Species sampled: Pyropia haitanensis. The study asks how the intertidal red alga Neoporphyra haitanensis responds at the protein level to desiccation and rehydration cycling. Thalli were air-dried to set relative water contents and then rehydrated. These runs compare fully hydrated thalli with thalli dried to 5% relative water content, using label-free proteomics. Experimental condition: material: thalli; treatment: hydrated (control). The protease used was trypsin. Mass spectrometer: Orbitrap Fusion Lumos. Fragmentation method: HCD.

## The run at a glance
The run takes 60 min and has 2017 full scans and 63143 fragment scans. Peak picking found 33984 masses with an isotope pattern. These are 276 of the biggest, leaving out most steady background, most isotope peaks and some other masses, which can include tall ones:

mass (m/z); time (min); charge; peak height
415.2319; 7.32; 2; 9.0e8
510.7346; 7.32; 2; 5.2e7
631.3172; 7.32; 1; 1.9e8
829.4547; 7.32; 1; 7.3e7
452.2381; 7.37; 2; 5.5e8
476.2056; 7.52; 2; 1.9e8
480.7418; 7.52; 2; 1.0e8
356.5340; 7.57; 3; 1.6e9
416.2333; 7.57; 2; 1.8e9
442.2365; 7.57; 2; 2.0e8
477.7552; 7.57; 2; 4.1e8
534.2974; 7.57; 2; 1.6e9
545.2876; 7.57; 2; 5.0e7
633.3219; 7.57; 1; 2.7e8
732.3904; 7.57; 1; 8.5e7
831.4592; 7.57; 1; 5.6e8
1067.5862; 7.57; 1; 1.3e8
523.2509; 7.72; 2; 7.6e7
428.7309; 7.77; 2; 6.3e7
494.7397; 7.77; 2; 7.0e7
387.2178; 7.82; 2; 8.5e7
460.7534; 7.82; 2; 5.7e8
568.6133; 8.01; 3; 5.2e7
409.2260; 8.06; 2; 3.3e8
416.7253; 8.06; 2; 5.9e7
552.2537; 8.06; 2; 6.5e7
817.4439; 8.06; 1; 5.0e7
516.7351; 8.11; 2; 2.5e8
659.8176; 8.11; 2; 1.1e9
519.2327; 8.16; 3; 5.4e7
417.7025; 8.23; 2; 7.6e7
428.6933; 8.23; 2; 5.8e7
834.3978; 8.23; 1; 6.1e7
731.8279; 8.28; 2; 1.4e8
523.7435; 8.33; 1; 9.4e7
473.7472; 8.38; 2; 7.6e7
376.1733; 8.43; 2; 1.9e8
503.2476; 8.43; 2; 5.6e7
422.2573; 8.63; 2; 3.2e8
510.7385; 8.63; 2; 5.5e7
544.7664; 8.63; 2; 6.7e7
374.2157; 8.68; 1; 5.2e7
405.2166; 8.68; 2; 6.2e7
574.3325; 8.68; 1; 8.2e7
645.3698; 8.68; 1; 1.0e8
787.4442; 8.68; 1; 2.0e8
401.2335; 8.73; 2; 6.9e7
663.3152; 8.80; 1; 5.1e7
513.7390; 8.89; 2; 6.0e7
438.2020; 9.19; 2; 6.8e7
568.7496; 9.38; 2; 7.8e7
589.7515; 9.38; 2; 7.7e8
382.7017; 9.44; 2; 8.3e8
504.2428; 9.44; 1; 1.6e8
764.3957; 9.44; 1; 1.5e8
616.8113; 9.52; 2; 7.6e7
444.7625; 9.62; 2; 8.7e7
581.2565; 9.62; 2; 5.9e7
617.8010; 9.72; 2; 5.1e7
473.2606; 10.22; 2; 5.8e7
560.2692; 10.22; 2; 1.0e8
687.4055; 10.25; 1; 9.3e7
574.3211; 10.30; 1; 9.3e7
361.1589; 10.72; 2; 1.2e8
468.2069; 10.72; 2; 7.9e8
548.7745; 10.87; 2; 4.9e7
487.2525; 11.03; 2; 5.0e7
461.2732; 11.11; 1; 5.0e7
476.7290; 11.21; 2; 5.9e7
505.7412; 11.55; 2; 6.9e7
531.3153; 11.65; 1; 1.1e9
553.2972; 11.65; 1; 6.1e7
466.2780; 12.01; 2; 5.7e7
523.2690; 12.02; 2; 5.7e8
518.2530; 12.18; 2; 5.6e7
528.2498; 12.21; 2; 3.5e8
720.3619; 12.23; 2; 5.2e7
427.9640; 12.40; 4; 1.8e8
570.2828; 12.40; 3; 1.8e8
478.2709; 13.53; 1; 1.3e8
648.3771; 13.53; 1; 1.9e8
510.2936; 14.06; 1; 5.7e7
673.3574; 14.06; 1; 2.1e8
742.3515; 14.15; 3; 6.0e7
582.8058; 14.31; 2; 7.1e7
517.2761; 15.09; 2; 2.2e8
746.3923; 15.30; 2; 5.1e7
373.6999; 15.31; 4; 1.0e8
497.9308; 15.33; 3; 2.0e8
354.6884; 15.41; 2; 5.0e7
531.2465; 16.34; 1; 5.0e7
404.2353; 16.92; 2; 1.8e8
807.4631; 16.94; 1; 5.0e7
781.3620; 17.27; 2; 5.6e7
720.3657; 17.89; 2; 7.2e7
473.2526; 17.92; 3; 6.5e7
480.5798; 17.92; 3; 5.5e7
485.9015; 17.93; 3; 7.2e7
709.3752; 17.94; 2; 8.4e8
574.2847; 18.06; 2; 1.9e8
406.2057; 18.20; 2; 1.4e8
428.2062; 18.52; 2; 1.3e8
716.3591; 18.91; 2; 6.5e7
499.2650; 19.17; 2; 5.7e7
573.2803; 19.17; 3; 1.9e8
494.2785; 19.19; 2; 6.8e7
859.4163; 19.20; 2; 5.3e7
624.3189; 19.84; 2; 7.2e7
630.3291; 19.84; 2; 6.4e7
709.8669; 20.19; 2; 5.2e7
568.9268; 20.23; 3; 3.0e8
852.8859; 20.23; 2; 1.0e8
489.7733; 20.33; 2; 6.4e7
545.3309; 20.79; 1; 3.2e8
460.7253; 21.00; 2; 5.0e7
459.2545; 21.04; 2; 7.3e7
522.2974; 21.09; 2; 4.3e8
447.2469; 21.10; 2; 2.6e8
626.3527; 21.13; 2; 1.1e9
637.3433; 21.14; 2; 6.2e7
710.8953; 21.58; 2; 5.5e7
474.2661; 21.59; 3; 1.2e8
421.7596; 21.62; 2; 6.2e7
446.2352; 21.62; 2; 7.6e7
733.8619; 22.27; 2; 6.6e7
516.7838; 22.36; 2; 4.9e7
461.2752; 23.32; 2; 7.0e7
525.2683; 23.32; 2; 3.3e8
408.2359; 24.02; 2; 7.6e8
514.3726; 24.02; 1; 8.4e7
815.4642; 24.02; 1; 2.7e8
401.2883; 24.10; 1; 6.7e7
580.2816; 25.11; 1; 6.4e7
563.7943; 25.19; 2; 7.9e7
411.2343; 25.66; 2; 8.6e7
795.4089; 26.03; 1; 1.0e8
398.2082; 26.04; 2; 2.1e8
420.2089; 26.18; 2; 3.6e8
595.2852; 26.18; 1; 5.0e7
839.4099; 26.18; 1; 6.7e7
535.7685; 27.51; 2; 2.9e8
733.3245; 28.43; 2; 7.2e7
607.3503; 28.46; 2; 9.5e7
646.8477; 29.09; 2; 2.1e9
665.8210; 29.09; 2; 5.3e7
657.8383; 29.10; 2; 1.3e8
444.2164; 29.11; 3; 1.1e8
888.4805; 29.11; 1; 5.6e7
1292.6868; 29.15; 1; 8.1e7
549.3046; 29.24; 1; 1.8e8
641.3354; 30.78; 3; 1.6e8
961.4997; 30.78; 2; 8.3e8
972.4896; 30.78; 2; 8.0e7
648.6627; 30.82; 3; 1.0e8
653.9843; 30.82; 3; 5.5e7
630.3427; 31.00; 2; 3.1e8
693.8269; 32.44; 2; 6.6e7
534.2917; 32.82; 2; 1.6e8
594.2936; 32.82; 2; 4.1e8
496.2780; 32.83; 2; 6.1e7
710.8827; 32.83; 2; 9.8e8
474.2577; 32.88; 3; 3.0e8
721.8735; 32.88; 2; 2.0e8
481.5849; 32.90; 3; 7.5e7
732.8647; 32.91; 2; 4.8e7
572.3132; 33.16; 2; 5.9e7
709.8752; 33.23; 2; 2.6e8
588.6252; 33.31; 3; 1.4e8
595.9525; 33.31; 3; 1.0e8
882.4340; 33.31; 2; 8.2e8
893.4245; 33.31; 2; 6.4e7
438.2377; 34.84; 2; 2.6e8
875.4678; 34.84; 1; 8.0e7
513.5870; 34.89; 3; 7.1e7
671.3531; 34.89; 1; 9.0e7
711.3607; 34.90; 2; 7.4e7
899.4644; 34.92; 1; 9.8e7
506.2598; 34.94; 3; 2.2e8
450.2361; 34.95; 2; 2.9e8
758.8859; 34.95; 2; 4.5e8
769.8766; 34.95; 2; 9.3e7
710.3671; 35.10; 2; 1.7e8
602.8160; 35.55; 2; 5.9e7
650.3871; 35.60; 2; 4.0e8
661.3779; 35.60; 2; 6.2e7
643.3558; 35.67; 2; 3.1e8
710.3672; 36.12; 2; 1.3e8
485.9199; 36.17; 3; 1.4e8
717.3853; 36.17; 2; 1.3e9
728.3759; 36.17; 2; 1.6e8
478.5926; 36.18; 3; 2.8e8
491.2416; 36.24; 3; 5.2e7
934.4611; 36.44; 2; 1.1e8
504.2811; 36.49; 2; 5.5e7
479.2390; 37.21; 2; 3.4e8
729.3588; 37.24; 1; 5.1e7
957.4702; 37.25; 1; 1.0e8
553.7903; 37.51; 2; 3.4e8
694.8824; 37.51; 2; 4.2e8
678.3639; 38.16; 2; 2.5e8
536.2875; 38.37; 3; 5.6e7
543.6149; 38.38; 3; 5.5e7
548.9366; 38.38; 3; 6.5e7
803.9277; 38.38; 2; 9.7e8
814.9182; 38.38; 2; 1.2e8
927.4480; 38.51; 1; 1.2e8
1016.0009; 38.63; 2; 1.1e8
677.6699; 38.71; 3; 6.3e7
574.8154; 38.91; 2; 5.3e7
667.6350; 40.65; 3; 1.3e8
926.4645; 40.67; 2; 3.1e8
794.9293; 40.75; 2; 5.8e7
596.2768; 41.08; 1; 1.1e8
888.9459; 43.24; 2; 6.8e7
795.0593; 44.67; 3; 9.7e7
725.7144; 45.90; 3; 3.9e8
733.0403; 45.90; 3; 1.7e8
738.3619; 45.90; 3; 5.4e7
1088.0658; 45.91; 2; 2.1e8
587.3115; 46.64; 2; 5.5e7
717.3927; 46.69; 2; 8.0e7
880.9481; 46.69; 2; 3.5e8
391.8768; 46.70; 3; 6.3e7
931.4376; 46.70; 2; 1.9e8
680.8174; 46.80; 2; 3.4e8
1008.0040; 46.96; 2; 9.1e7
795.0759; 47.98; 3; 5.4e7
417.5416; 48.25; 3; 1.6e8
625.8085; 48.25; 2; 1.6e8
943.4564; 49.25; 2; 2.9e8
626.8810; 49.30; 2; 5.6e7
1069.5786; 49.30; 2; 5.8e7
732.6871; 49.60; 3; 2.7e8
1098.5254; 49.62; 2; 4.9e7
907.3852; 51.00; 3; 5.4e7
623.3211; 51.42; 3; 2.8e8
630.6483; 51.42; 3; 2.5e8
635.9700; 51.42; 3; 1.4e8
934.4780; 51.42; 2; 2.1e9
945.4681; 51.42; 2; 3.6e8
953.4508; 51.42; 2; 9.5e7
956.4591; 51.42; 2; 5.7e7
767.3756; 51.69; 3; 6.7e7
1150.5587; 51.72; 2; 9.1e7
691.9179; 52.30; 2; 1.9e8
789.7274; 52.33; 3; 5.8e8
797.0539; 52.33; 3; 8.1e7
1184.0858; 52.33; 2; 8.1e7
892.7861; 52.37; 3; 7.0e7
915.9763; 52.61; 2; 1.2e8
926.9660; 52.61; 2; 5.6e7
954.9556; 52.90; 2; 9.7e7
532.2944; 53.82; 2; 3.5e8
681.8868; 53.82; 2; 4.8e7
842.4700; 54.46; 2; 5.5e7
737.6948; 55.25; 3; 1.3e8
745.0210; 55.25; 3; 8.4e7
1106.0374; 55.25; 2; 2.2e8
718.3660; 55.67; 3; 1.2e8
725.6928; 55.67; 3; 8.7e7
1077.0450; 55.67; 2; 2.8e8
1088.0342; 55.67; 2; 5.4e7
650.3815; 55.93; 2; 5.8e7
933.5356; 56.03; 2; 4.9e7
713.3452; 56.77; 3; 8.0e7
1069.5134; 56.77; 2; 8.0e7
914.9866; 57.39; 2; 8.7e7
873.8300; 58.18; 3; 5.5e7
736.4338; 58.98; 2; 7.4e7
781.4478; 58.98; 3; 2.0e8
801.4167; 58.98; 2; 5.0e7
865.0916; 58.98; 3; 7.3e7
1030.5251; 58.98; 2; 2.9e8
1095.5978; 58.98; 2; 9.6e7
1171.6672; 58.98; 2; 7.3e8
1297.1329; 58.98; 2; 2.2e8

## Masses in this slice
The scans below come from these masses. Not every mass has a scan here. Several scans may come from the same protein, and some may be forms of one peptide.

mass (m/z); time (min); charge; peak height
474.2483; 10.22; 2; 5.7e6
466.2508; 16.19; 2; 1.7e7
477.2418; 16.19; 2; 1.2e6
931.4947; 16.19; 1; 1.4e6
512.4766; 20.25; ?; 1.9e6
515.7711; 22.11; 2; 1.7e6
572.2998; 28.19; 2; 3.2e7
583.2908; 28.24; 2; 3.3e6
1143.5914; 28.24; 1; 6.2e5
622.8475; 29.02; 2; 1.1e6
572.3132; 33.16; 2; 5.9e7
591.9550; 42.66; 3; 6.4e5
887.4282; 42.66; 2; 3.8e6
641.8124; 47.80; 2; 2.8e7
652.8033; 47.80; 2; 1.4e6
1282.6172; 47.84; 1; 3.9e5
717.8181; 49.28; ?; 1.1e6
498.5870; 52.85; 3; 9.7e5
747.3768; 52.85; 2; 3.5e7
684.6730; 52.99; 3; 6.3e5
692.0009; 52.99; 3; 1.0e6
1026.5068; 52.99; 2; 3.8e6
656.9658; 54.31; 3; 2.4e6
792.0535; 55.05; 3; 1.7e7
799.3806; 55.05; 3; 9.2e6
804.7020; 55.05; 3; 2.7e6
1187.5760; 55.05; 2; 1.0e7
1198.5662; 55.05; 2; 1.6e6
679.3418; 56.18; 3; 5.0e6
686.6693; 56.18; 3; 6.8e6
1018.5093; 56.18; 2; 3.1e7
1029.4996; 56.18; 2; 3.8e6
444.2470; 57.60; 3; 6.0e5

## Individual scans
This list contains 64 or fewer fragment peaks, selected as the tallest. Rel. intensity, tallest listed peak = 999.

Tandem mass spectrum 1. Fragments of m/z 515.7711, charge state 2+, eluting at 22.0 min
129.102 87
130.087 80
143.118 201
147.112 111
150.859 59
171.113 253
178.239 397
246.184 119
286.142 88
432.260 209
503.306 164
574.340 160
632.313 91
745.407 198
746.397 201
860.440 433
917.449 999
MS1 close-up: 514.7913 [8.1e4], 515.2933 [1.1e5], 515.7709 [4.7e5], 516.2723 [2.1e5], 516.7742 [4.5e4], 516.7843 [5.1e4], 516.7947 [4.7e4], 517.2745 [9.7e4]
Proposed sequence: LGDGNAAWVK, 99%
Interpreted peaks: y1-18 at 129.102, y1-17 at 130.087, a2 at 143.118, y1 at 147.112, b2 at 171.113, y2 at 246.184, b3 at 286.142, y3 at 432.260, y4 at 503.306, y5 at 574.340, y7 at 745.407, y8 at 860.440, y9 at 917.449

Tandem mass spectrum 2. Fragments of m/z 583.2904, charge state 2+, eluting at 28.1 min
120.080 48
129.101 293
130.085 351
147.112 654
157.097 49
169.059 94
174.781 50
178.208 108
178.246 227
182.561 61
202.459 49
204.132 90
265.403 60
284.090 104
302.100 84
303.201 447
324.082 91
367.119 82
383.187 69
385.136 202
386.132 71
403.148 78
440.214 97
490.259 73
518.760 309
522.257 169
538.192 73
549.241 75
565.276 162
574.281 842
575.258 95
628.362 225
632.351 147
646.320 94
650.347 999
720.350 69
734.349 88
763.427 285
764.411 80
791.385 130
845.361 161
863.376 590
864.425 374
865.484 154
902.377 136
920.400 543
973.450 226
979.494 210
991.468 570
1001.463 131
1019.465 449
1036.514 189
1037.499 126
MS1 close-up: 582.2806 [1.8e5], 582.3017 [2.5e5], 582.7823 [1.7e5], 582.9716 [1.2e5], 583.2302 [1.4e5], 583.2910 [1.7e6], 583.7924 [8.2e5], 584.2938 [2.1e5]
Proposed sequence: EGDTLPIDGVK, carrying a sodium ion in place of a proton (+21.982 Da) at an undetermined site, 90%
Interpreted peaks: y1-18 at 129.101, y1-17 at 130.085, y1 at 147.112, int GV at 157.097, b2-18 at 169.059, b3-18 at 284.090, b3 at 302.100, y3 at 303.201, b4-18 at 385.136, b4 at 403.148, y4 at 440.214, y9(2+) at 490.259, y10(2+) at 518.760, precursor-18(2+) at 574.281, y6 at 650.347, y7 at 763.427, b8-18 at 845.361, b8 at 863.376, b9-18 at 902.377, b9 at 920.400, y9 at 979.494, a10 at 991.468, b10-18 at 1001.463, b10 at 1019.465, y10 at 1036.514

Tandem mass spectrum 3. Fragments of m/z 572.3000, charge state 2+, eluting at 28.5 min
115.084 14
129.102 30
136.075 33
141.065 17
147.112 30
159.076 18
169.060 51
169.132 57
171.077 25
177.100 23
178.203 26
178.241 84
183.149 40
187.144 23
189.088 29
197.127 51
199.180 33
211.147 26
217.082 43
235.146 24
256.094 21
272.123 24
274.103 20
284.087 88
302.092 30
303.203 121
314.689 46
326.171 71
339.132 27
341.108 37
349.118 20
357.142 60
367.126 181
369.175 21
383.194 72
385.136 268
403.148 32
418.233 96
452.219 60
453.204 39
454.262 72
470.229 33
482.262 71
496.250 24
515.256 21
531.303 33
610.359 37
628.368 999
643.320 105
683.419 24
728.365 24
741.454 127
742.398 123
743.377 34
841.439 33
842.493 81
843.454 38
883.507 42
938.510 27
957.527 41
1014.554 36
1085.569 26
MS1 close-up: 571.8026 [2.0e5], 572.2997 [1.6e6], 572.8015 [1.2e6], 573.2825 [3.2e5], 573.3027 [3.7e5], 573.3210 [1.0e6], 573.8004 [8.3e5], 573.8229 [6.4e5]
Compared with scan 2, the neutral mass is about 21.98 Da lighter. Recurring here: scan 2's b4, y1 and y3. Shifted by that mass: that scan's y4 to 418.233, y6 to 628.368, y7 to 741.454, y9 to 957.527, y10 to 1014.554.
Proposed sequence: EGDTLPIDGVK, 99%
Interpreted peaks: y1-18 at 129.102, y1 at 147.112, a2 at 159.076, b2-18 at 169.060, int LP-28 at 183.149, int DT-28 at 189.088, int LP at 211.147, int DT at 217.082, int DGV at 272.123, a3 at 274.103, b3-18 at 284.087, y3 at 303.203, y6(2+) at 314.689, int PID at 326.171, int PIDG at 383.194, b4-18 at 385.136, b4 at 403.148, y4 at 418.233, int PIDGV at 482.262, y6-18 at 610.359, y6 at 628.368, y7 at 741.454, y8 at 842.493, y9 at 957.527, y10 at 1014.554

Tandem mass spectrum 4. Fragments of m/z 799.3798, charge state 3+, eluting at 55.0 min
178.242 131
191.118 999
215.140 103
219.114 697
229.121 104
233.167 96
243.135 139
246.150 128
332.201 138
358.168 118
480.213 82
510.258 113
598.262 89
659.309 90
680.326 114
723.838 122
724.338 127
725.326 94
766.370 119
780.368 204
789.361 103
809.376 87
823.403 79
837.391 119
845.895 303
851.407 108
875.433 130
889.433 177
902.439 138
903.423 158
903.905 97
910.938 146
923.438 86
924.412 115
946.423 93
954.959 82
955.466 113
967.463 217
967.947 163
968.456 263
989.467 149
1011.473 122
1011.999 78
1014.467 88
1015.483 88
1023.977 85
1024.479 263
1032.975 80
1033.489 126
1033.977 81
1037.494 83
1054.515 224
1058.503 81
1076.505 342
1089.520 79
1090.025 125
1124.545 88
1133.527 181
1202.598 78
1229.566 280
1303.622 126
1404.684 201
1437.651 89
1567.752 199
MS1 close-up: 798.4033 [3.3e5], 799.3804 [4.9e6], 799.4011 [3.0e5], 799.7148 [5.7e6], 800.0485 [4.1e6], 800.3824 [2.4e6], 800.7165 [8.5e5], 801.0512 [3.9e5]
Proposed sequence: AFLEDGPVYTNISGGPHMIENL with a sodium ion in place of a proton (+21.982 Da); the site is not settled, 40%
Interpreted peaks: a2 at 191.118, b2 at 219.114, y2-17 at 229.121, y2 at 246.150, b3 at 332.201, y3-17 at 358.168, b5 at 598.262, a8 at 823.403, b8 at 851.407, b17(2+) at 889.433, b18-17(2+) at 946.423, y9 at 967.463, y18(2+) at 968.456, b19(2+) at 1011.473, b9 at 1014.467, y19-18(2+) at 1023.977, y19-17(2+) at 1024.479, y19(2+) at 1032.975, y10-17 at 1037.494, y10 at 1054.515, y20(2+) at 1089.520, y20(2+) iso1 at 1090.025, b11 at 1229.566

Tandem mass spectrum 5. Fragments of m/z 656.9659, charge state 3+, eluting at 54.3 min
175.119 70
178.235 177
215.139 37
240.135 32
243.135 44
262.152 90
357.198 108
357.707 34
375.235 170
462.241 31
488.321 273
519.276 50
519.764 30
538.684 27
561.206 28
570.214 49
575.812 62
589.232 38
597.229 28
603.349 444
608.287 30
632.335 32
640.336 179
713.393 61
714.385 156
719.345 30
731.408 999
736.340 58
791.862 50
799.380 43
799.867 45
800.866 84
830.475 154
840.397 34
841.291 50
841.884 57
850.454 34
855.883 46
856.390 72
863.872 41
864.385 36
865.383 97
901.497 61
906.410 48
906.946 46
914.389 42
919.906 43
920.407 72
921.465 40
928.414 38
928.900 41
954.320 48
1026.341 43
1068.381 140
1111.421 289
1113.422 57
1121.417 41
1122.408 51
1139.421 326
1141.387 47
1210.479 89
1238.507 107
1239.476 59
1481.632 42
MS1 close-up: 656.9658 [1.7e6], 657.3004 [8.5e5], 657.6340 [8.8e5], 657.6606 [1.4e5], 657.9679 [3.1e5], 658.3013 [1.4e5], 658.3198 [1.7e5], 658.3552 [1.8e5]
Proposed sequence: EDEEGSEGAAAAAPSSLVTR with a sodium ion in place of a proton (+21.982 Da); the site is not settled, 40%
Interpreted peaks: y1 at 175.119, int AAP at 240.135, y3 at 375.235, y4 at 488.321, y8 at 830.475, y9 at 901.497, y19(2+) at 920.407, b11 at 1068.381, a12 at 1111.421, b12-18 at 1121.417, b12 at 1139.421

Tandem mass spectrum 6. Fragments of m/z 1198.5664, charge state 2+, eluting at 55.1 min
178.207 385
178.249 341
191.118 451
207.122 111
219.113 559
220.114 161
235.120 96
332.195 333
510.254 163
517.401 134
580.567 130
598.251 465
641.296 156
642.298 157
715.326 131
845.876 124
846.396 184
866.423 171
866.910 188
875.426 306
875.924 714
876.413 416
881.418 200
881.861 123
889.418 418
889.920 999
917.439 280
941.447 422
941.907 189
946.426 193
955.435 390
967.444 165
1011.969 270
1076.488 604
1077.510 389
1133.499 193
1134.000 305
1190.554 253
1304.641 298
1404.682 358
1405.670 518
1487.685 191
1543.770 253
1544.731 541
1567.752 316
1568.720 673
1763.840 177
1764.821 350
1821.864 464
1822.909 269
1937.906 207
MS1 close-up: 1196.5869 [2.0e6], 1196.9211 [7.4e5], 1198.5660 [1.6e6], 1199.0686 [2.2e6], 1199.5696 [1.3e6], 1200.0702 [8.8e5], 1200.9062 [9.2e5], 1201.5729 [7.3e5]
Proposed sequence: AFLEDGPVYTNISGGPHMIENL with a sodium ion in place of a proton (+21.982 Da); the site is not settled, 40%
Interpreted peaks: a2 at 191.118, b2 at 219.113, b3 at 332.195, y4 at 510.254, y5 at 641.296, y10 at 1076.488, y16 at 1763.840

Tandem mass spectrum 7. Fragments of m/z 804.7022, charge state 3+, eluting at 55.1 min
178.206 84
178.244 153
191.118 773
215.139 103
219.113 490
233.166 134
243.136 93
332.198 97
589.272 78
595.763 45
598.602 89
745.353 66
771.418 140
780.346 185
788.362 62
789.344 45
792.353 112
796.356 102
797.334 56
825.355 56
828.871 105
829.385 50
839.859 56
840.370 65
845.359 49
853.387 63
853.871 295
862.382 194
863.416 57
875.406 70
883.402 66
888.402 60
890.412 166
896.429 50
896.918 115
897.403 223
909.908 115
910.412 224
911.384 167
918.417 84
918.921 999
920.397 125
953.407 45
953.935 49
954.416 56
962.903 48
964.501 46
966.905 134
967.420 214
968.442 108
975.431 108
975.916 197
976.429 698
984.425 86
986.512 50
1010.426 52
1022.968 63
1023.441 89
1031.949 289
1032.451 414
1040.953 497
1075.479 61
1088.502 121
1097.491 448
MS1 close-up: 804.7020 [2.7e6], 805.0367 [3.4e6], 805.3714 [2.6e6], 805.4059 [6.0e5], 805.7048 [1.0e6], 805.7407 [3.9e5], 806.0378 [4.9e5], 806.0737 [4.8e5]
Proposed sequence: no reliable match

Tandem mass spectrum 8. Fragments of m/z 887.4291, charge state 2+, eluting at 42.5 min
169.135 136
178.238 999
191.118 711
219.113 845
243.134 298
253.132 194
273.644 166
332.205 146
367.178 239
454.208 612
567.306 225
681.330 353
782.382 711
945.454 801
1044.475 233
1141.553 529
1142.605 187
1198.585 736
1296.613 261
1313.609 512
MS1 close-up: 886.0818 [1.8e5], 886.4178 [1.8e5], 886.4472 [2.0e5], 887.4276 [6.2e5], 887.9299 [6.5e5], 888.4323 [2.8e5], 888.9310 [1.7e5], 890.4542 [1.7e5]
Proposed sequence: AFLEDGPVYTNISGGPH, 99%
Interpreted peaks: a2 at 191.118, b2 at 219.113, int LE at 243.134, y2 at 253.132, y4 at 367.178, y5 at 454.208, y7 at 681.330, y8 at 782.382, y9 at 945.454, y11 at 1141.553, y12 at 1198.585, y13 at 1313.609

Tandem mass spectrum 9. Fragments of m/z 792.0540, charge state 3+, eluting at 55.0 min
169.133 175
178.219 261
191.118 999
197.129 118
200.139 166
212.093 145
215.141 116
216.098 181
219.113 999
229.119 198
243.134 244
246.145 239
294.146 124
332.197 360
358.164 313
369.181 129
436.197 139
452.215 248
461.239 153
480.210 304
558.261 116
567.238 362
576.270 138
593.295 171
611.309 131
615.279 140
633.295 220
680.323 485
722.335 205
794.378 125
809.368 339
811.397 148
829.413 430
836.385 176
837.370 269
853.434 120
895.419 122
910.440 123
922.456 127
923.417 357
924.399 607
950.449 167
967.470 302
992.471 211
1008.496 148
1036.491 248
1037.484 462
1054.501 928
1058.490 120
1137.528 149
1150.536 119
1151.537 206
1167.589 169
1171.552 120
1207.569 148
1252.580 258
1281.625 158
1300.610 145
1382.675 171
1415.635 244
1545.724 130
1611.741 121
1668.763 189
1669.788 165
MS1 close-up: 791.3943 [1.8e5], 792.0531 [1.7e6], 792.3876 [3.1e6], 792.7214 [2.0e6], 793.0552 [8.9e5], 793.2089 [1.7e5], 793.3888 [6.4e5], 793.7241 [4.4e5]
Relative to scan 8, the neutral mass is about 600.30 Da heavier. The peaks in common include that scan's b2. Moved by the same mass: that scan's y2 to 853.434 (y7 here), y4 to 967.470 (y9 here), y5 to 1054.501 (y10 here), y7 to 1281.625 (y12 here), y8 to 1382.675 (y13 here).
Proposed sequence: AFLEDGPVYTNISGGPHMIENL, 99%
Interpreted peaks: int PV-28 at 169.133, a2 at 191.118, int PV at 197.129, int LE-28 at 215.141, int TN at 216.098, b2 at 219.113, y2-17 at 229.119, int LE at 243.134, y2 at 246.145, b3 at 332.197, y3-17 at 358.164, b4 at 461.239, b5-18 at 558.261, b5 at 576.270, b6-18 at 615.279, b6 at 633.295, int PHMIEN at 722.335, b8-18 at 811.397, b8 at 829.413, y7-17 at 836.385, y7 at 853.434, y8 at 910.440, y9-17 at 950.449, y9 at 967.470, b9 at 992.471, y10-18 at 1036.491, y10-17 at 1037.484, y10 at 1054.501, y11 at 1167.589, b11 at 1207.569, y12 at 1281.625, y13 at 1382.675, y14 at 1545.724

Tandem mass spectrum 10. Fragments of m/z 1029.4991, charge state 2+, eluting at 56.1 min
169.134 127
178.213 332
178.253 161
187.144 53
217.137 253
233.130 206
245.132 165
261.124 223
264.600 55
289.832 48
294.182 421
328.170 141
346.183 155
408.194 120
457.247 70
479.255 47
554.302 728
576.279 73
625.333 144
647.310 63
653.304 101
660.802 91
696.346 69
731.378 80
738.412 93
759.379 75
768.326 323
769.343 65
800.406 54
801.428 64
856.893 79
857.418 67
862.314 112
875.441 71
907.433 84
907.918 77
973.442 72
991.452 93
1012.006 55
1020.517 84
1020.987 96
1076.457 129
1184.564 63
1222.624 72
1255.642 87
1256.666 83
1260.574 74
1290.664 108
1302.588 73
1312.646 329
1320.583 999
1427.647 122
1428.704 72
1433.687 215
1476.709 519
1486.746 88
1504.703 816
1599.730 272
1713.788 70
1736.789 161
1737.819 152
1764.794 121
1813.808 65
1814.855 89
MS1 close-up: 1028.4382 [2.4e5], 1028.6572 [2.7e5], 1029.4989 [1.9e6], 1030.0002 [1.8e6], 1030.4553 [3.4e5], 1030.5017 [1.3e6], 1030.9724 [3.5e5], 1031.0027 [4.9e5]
Proposed sequence: LMTLGDDGPSPVDIAPYFK with a sodium ion in place of a proton (+21.982 Da); the site is not settled, 90%
Interpreted peaks: a2 at 217.137, int PY-28 at 233.130, b2 at 245.132, int PY at 261.124, y2 at 294.182, b3-18 at 328.170, b3 at 346.183, int PYF at 408.194, y3 at 457.247, y4 at 554.302, y5 at 625.333, y6 at 738.412, y7-18 at 857.418, y7 at 875.441, y17(2+) at 907.433, precursor-17(2+) at 1020.987, y11 at 1255.642, b13-18 at 1302.588, y12 at 1312.646, b13 at 1320.583, b14 at 1433.687, a15 at 1476.709, b15 at 1504.703, y15 at 1599.730, b17 at 1764.794

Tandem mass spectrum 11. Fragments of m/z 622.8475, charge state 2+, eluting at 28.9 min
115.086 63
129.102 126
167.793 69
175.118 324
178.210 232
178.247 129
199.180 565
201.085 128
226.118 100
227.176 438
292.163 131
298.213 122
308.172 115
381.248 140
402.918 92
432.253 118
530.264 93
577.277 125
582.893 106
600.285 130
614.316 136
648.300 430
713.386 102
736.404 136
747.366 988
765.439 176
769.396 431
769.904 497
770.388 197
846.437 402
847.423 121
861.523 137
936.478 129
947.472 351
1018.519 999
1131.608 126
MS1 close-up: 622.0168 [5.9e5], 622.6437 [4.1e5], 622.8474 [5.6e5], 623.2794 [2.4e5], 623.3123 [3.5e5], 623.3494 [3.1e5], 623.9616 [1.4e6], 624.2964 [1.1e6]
Proposed sequence: ILATVVAESADR, 99%
Interpreted peaks: y1 at 175.118, a2 at 199.180, b2 at 227.176, b3 at 298.213, b4-18 at 381.248, y6 at 648.300, y7 at 747.366, y8 at 846.437, y9 at 947.472, y10 at 1018.519, y11 at 1131.608

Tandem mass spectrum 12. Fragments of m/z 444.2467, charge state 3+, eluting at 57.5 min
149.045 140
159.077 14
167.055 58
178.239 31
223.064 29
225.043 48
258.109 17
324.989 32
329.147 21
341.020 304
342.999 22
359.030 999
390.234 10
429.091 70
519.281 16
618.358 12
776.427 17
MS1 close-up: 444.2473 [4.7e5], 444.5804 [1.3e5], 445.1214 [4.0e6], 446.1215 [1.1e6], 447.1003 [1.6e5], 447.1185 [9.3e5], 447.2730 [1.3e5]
Proposed sequence: DAAALISAVEAATK, 90%
Interpreted peaks: a2 at 159.077, b3 at 258.109, b4 at 329.147, y4 at 390.234, y5 at 519.281, y8 at 776.427

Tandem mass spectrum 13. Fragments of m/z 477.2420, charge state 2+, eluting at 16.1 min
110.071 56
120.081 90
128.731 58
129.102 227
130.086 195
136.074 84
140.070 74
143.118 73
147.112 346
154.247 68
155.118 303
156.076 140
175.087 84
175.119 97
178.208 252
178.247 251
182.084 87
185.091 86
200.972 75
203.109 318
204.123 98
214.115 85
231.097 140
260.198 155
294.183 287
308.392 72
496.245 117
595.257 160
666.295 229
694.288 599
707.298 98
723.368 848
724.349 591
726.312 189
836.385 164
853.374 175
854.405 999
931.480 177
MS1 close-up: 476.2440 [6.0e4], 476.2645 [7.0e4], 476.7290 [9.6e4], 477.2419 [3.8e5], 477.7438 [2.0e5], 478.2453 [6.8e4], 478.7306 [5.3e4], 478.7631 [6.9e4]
Proposed sequence: VMNTPEIK plus a sodium ion in place of a proton (+21.982 Da), site not determined, 90%
Interpreted peaks: y1-18 at 129.102, y1-17 at 130.086, y1 at 147.112, y2 at 260.198, a6 at 666.295, b6 at 694.288, y6 at 723.368, y7 at 854.405

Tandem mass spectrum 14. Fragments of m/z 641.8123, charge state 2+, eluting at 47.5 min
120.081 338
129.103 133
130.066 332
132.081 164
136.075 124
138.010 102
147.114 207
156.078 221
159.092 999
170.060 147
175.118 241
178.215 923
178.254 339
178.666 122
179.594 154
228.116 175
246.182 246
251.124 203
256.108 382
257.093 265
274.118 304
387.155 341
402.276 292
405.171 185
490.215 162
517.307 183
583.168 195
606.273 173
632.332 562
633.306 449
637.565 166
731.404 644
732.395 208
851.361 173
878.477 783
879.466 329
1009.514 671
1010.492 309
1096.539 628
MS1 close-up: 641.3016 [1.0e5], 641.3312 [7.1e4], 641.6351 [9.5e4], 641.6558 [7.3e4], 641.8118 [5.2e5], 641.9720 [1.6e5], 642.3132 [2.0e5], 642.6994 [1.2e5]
Proposed sequence: WSMFVDDGVVK, 99%
Interpreted peaks: imm F at 120.081, y1-18 at 129.103, y1 at 147.114, imm W at 159.092, y2 at 246.182, b2-18 at 256.108, b2 at 274.118, b3-18 at 387.155, y4 at 402.276, b3 at 405.171, y5 at 517.307, y6 at 632.332, precursor-17(2+) at 633.306, y7 at 731.404, y8 at 878.477, y9 at 1009.514, y10 at 1096.539

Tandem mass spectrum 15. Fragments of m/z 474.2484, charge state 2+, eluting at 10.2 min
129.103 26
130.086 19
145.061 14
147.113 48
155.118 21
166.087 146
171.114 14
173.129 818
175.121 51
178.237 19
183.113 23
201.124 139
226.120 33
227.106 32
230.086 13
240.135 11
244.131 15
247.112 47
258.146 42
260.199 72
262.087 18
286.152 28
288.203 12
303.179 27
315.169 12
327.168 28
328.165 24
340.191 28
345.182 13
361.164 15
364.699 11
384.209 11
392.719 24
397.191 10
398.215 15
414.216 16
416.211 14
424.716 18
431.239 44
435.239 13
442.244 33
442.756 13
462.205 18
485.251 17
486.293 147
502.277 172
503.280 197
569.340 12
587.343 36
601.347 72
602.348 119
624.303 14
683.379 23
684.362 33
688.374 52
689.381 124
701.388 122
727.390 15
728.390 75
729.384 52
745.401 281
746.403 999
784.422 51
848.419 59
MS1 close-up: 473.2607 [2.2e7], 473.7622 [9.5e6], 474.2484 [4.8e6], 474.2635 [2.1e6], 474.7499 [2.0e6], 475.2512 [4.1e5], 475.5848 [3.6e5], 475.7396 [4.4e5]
Relative to scan 13, the neutral mass is about 5.99 Da lighter. Recurring here: scan 13's y1 and y2. Shifted by that mass: that scan's y7 to 848.419.
Proposed sequence: VM(+15.99)NTPEIK, 90%
Interpreted peaks: y1-18 at 129.103, y1-17 at 130.086, y1 at 147.113, b2-64 at 183.113, b2 at 247.112, y2 at 260.199, y7-64(2+) at 392.719, y7(2+) at 424.716, b4 at 462.205, y4 at 486.293, y5 at 587.343, b6-64 at 624.303, y6-18 at 683.379, y6-17 at 684.362, y6 at 701.388, y7-64 at 784.422, y7 at 848.419
Further peaks fit a co-eluting peptide: SLGSVAQQR (2+, m/z 473.26): y1 at 175.121, b2 at 201.124, b3 at 258.146, y2 at 303.179, b4 at 345.182, y3 at 431.239, y4 at 502.277, y5 at 601.347, y6 at 688.374, y7 at 745.401

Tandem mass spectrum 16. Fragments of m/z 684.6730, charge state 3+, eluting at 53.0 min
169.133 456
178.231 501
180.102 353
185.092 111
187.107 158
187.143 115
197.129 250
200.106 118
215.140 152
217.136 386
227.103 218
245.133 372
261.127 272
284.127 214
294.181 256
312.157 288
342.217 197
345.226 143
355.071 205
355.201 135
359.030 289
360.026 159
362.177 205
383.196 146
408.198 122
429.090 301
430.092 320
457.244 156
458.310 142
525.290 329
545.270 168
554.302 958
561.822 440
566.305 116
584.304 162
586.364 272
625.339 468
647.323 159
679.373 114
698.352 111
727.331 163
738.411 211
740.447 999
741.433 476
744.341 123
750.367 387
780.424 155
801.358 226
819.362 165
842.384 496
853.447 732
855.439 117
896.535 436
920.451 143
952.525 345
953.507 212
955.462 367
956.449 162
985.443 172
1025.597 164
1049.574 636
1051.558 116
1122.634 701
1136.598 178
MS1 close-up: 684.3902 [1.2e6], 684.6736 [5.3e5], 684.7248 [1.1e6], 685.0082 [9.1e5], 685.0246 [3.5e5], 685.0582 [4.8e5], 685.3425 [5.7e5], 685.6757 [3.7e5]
Compared with scan 10, the neutral mass is about 5.99 Da lighter. Shared peaks include scan 10's y2, y3, y4, y5 and y6.
Proposed sequence: LM(+15.99)TLGDDGPSPVDIAPYFK, 99%
Interpreted peaks: b2-64 at 197.129, b2 at 261.127, y2 at 294.181, int PVD at 312.157, b3 at 362.177, y3 at 457.244, y9(2+) at 525.290, y4 at 554.302, y5 at 625.339, b6 at 647.323, y6 at 738.411, b7-18 at 744.341, b8-18 at 801.358, b8 at 819.362, y7 at 853.447, y8 at 952.525, b10-18 at 985.443, y9 at 1049.574, y10 at 1136.598
Further peaks fit a co-eluting peptide: GAATTTVITLPEGVGPGAIIGR (3+, m/z 684.39): b3 at 200.106, y3 at 345.226, y4 at 458.310, y8 at 740.447, y10 at 896.535, y12 at 1122.634

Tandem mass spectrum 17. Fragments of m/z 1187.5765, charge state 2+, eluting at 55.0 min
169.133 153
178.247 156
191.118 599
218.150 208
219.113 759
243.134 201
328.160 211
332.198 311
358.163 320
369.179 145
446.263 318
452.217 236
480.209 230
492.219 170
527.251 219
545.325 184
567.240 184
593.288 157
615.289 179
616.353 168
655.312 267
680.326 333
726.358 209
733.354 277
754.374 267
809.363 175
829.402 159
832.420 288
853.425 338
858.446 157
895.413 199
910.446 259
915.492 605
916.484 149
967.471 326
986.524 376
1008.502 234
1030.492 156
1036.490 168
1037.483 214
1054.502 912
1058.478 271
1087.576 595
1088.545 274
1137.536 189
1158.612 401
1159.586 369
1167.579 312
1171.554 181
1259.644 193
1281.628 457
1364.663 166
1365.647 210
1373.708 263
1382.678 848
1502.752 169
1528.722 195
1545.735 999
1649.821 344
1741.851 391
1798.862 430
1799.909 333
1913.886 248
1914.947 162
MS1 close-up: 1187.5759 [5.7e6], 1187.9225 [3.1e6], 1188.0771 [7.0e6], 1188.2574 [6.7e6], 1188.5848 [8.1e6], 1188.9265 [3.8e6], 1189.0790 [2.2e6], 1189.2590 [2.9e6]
The same neutral mass as scan 9, at another charge and at about the same time. Recurring here: scan 9's y7, y8, y9, y10, y11, y12, y13 and y14.
Proposed sequence: AFLEDGPVYTNISGGPHMIENL, 98%
Interpreted peaks: a2 at 191.118, b2 at 219.113, int LE at 243.134, b3 at 332.198, y3-17 at 358.163, int DGPV at 369.179, b8 at 829.402, y7 at 853.425, y8 at 910.446, y9 at 967.471, y10-18 at 1036.490, y10-17 at 1037.483, y10 at 1054.502, y11 at 1167.579, y12 at 1281.628, y13-18 at 1364.663, y13-17 at 1365.647, y13 at 1382.678, y14-17 at 1528.722, y14 at 1545.735, y16 at 1741.851, y17 at 1798.862, y18 at 1913.886

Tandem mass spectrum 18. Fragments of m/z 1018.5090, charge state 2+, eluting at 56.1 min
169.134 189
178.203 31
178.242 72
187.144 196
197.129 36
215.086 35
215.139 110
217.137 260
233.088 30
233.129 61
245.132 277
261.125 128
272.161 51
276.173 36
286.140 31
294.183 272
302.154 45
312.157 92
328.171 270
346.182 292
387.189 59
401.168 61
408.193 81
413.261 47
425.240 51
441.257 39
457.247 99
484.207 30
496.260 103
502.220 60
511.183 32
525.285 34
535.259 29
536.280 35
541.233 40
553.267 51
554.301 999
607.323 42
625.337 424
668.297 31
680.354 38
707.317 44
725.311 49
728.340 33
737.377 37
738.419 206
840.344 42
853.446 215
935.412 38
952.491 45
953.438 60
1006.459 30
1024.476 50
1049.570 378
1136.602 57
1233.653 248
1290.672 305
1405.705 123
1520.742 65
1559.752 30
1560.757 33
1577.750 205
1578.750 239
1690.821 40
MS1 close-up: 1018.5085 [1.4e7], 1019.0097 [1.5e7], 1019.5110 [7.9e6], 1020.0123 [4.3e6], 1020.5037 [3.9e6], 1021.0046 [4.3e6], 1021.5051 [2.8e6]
Relative to scan 16, this peptide measures about 15.99 Da lighter. Shared peaks include that scan's y3, y4, y5, y6, y7, y9, y9(2+) and y10. Shifted by that mass: scan 16's b2 to 245.132, b3 to 346.182.
Proposed sequence: LMTLGDDGPSPVDIAPYFK, 99%
Interpreted peaks: int PV-28 at 169.134, int TL-28 at 187.144, int PV at 197.129, int TL at 215.139, a2 at 217.137, int PY-28 at 233.129, b2 at 245.132, int PY at 261.125, int TLG at 272.161, y2-18 at 276.173, int LGD at 286.140, y2 at 294.183, int PVD at 312.157, b3-18 at 328.171, b3 at 346.182, int TLGD at 387.189, int LGDD at 401.168, int PYF at 408.193, int PVDI at 425.240, b4-18 at 441.257, y3 at 457.247, y9(2+) at 525.285, y4 at 554.301, y5 at 625.337, b7-18 at 728.340, y6 at 738.419, y7 at 853.446, y9 at 1049.570, y10 at 1136.602, y11 at 1233.653, y12 at 1290.672, y13 at 1405.705, y14 at 1520.742, y15-18 at 1559.752, y15-18 iso1 at 1560.757, y15 at 1577.750, y15 iso1 at 1578.750, y16 at 1690.821

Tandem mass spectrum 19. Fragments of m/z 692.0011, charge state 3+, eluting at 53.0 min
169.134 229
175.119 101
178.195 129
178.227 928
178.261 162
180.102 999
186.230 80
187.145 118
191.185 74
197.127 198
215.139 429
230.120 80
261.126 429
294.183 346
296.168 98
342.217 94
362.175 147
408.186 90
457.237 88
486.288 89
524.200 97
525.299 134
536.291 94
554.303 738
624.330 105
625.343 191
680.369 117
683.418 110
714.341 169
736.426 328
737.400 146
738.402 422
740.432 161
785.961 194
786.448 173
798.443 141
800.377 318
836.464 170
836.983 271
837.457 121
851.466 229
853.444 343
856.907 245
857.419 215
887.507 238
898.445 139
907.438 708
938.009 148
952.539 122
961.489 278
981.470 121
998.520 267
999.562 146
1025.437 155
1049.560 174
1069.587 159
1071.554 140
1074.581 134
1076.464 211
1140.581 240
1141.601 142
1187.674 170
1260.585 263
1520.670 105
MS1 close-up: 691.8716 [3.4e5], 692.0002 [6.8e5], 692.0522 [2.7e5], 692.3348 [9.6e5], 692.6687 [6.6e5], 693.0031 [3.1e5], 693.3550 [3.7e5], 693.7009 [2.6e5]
Relative to scan 10, the neutral mass is about 16.00 Da heavier. Recurring here: that scan's y2, y3, y4, y5 and y17(2+). Shifted by that mass: that scan's b2 to 261.126, b3 to 362.175, b15 to 1520.670.
Proposed sequence: LM(+15.99)TLGDDGPSPVDIAPYFK with a sodium ion in place of a proton (+21.982 Da); the site is not settled, 90%
Interpreted peaks: b2-64 at 197.127, b2 at 261.126, y2 at 294.183, b3 at 362.175, y3 at 457.237, y4 at 554.303, y5 at 625.343, y13(2+) at 714.341, y15(2+) at 800.377, y7 at 853.444, y16(2+) at 856.907, y17-18(2+) at 898.445, y17(2+) at 907.438, b10 at 1025.437, y9 at 1049.560, b15 at 1520.670

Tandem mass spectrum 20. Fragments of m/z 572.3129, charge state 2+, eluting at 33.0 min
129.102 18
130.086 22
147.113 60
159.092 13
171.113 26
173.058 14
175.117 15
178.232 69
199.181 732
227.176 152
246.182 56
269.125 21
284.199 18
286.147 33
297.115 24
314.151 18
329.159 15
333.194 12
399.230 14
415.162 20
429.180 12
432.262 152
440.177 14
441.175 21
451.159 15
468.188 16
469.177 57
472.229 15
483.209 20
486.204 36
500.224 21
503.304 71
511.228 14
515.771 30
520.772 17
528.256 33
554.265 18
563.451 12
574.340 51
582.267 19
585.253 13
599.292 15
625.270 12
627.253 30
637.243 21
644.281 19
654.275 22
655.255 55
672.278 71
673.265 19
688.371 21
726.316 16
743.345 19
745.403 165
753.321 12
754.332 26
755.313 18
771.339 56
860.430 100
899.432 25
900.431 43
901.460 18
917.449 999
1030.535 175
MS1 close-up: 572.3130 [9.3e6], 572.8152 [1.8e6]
Against scan 1, the neutral mass is about 113.08 Da heavier. Shared peaks include that scan's y1, y2, y3, y4, y5, y7, y8 and y9. Moved by the same mass: scan 1's b2 to 284.199 (b3 here), b3 to 399.230 (b4 here).
Proposed sequence: LLGDGNAAWVK, 99%
Interpreted peaks: y1-18 at 129.102, y1-17 at 130.086, y1 at 147.113, imm W at 159.092, int LG at 171.113, int GD at 173.058, a2 at 199.181, b2 at 227.176, y2 at 246.182, b3 at 284.199, b4 at 399.230, y3 at 432.262, y4 at 503.304, y10(2+) at 515.771, y5 at 574.340, y6 at 688.371, y7 at 745.403, y8 at 860.430, y9-18 at 899.432, y9-17 at 900.431, y9 at 917.449, y10 at 1030.535

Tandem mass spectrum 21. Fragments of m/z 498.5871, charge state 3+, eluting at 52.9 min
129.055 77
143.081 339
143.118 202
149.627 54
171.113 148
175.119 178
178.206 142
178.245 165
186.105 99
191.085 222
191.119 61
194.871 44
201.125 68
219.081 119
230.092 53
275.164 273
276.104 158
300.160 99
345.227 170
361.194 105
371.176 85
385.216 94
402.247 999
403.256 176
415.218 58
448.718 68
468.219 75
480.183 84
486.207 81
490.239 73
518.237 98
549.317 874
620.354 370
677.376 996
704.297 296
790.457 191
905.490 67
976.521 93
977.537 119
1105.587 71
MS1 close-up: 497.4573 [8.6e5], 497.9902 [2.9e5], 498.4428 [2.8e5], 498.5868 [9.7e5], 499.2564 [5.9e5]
Proposed sequence: SMGLEADLGAFGGIR, 99%
Interpreted peaks: int GL-28 at 143.118, int GL at 171.113, y1 at 175.119, a2 at 191.085, b2 at 219.081, y5(2+) at 275.164, b3 at 276.104, int GLE at 300.160, y3 at 345.227, b4-18 at 371.176, y4-17 at 385.216, y4 at 402.247, a5 at 490.239, b5 at 518.237, y5 at 549.317, y6 at 620.354, y7 at 677.376, b7 at 704.297, y8 at 790.457, y9 at 905.490, y10 at 976.521

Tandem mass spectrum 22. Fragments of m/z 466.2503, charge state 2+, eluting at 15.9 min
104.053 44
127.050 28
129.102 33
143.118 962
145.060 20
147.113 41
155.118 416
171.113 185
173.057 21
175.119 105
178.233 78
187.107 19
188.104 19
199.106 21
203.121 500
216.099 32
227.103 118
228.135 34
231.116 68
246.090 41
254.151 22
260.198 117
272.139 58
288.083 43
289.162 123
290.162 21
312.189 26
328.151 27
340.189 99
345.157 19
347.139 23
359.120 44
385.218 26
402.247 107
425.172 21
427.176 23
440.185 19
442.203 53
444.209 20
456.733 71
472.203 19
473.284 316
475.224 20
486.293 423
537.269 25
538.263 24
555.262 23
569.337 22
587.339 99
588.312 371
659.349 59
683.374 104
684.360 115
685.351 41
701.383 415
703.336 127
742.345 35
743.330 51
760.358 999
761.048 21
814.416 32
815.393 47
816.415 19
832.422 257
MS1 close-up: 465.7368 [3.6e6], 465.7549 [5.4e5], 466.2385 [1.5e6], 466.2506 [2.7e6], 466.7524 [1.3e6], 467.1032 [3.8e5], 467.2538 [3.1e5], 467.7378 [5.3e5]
Compared with scan 15, this peptide measures about 16.00 Da lighter. Shared peaks include scan 15's y1, y2, y4, y5 and y6. Shifted by that mass: scan 15's b2 to 231.116, y7 to 832.422.
Proposed sequence: VMNTPEIK, 99%
Interpreted peaks: imm M at 104.053, y1-18 at 129.102, y1 at 147.113, a2 at 203.121, b2 at 231.116, y2 at 260.198, int TPE at 328.151, int PEI at 340.189, b3 at 345.157, int MNT at 347.139, y4 at 486.293, y5 at 587.339, y6-18 at 683.374, y6-17 at 684.360, y6 at 701.383, y7-18 at 814.416, y7-17 at 815.393, y7 at 832.422
Further peaks fit a co-eluting peptide: GLGDDALNR (2+, m/z 465.74): b2 at 171.113, y1 at 175.119, b3 at 228.135, y2 at 289.162, y3 at 402.247, y4 at 473.284, y5 at 588.312, y6 at 703.336, y7 at 760.358

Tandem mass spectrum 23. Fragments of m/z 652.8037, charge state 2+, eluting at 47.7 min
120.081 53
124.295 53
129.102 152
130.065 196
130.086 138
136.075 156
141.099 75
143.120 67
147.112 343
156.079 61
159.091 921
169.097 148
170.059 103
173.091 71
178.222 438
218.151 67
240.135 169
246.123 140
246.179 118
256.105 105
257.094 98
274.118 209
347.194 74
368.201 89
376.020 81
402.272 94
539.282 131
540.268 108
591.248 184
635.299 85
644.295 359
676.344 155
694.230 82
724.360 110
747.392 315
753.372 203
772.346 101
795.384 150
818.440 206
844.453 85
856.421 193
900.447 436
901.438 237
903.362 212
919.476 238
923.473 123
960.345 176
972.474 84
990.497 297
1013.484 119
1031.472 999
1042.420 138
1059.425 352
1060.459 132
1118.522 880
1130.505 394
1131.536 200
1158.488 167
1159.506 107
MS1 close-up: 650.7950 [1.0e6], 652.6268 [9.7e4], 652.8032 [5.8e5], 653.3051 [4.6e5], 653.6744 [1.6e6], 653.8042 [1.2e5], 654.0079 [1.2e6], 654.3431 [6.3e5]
Relative to scan 14, the neutral mass is about 21.98 Da heavier. The peaks in common include scan 14's b2, y1, y2 and y4. Moved by the same mass: that scan's y5 to 539.282, y7 to 753.372, y8 to 900.447, y10 to 1118.522.
Proposed sequence: WSMFVDDGVVK with a sodium ion in place of a proton (+21.982 Da) (unlocalised), 90%
Interpreted peaks: imm F at 120.081, y1-18 at 129.102, y1-17 at 130.086, y1 at 147.112, imm W at 159.091, a2 at 246.123, y2 at 246.179, b2-18 at 256.105, b2 at 274.118, y4 at 402.272, y5 at 539.282, precursor-17(2+) at 644.295, y7 at 753.372, y8 at 900.447, b8 at 960.345, y9-18 at 1013.484, y9 at 1031.472, b9 at 1059.425, y10 at 1118.522, b10 at 1158.488

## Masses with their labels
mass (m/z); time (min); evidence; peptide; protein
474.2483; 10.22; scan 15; VM(+15.99)NTPEIK; PrxR (A0A0A7U1B7)
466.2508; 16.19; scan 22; VMNTPEIK; PrxR (A0A0A7U1B7)
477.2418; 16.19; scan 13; VMNTPEIK, carrying a sodium ion in place of a proton (+21.982 Da) at an undetermined site; PrxR (A0A0A7U1B7)
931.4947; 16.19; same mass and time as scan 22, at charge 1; VMNTPEIK; PrxR (A0A0A7U1B7)
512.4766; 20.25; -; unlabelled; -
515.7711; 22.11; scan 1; LGDGNAAWVK; PrxR (A0A0A7U1B7)
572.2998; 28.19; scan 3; EGDTLPIDGVK; PrxR (A0A0A7U1B7)
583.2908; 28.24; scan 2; EGDTLPIDGVK and a sodium ion in place of a proton (+21.982 Da), position not fixed by the fragments; PrxR (A0A0A7U1B7)
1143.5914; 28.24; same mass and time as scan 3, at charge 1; EGDTLPIDGVK; PrxR (A0A0A7U1B7)
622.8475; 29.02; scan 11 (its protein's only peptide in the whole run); ILATVVAESADR; Uncharacterized protein (A0ACC3CD76) (rests on one peptide)
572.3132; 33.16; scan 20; LLGDGNAAWVK; PrxR (A0A0A7U1B7)
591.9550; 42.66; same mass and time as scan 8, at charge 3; AFLEDGPVYTNISGGPH; PrxR (A0A0A7U1B7)
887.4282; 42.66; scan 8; AFLEDGPVYTNISGGPH; PrxR (A0A0A7U1B7)
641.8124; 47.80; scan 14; WSMFVDDGVVK; PrxR (A0A0A7U1B7)
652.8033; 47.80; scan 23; WSMFVDDGVVK, carrying a sodium ion in place of a proton (+21.982 Da) at an undetermined site; PrxR (A0A0A7U1B7)
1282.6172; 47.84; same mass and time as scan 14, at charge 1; WSMFVDDGVVK; PrxR (A0A0A7U1B7)
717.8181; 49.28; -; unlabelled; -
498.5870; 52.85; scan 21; SMGLEADLGAFGGIR; PrxR (A0A0A7U1B7)
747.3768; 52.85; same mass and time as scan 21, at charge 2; SMGLEADLGAFGGIR; PrxR (A0A0A7U1B7)
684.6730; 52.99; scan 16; LM(+15.99)TLGDDGPSPVDIAPYFK; PrxR (A0A0A7U1B7)
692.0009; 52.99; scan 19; LM(+15.99)TLGDDGPSPVDIAPYFK, carrying a sodium ion in place of a proton (+21.982 Da) at an undetermined site; PrxR (A0A0A7U1B7)
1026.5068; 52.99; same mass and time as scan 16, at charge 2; LM(+15.99)TLGDDGPSPVDIAPYFK; PrxR (A0A0A7U1B7)
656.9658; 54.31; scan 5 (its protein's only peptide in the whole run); EDEEGSEGAAAAAPSSLVTR plus a sodium ion in place of a proton (+21.982 Da), site not determined (only a guess); Uncharacterized protein (A0ACC3BKN3), if the peptide is right (rests on one peptide)
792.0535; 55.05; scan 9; AFLEDGPVYTNISGGPHMIENL; PrxR (A0A0A7U1B7)
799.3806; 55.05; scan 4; AFLEDGPVYTNISGGPHMIENL and a sodium ion in place of a proton (+21.982 Da), position not fixed by the fragments (only a guess); PrxR (A0A0A7U1B7), if the peptide is right
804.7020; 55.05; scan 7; unlabelled; -
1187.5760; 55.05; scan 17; AFLEDGPVYTNISGGPHMIENL; PrxR (A0A0A7U1B7)
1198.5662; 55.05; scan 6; AFLEDGPVYTNISGGPHMIENL with a sodium ion in place of a proton (+21.982 Da) (unlocalised) (only a guess); PrxR (A0A0A7U1B7), if the peptide is right
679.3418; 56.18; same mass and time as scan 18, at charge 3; LMTLGDDGPSPVDIAPYFK; PrxR (A0A0A7U1B7)
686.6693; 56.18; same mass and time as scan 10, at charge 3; LMTLGDDGPSPVDIAPYFK, carrying a sodium ion in place of a proton (+21.982 Da) at an undetermined site; PrxR (A0A0A7U1B7)
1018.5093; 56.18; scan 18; LMTLGDDGPSPVDIAPYFK; PrxR (A0A0A7U1B7)
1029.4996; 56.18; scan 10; LMTLGDDGPSPVDIAPYFK with a sodium ion in place of a proton (+21.982 Da); the site is not settled; PrxR (A0A0A7U1B7)
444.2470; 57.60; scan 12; DAAALISAVEAATK; Uncharacterized protein (A0ACC3C6G3)

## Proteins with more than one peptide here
- Scans 1, 2, 3, 8, 9, 10, 13, 14, 15, 16, 17, 18, 19, 20, 21, 22 and 23: 9 peptides of PrxR (A0A0A7U1B7, Pyropia haitanensis). These scans cover residues 5-34, 92-125, 129-139 and 141-162 of its 162 residues. Scans 4 and 6 may belong here too.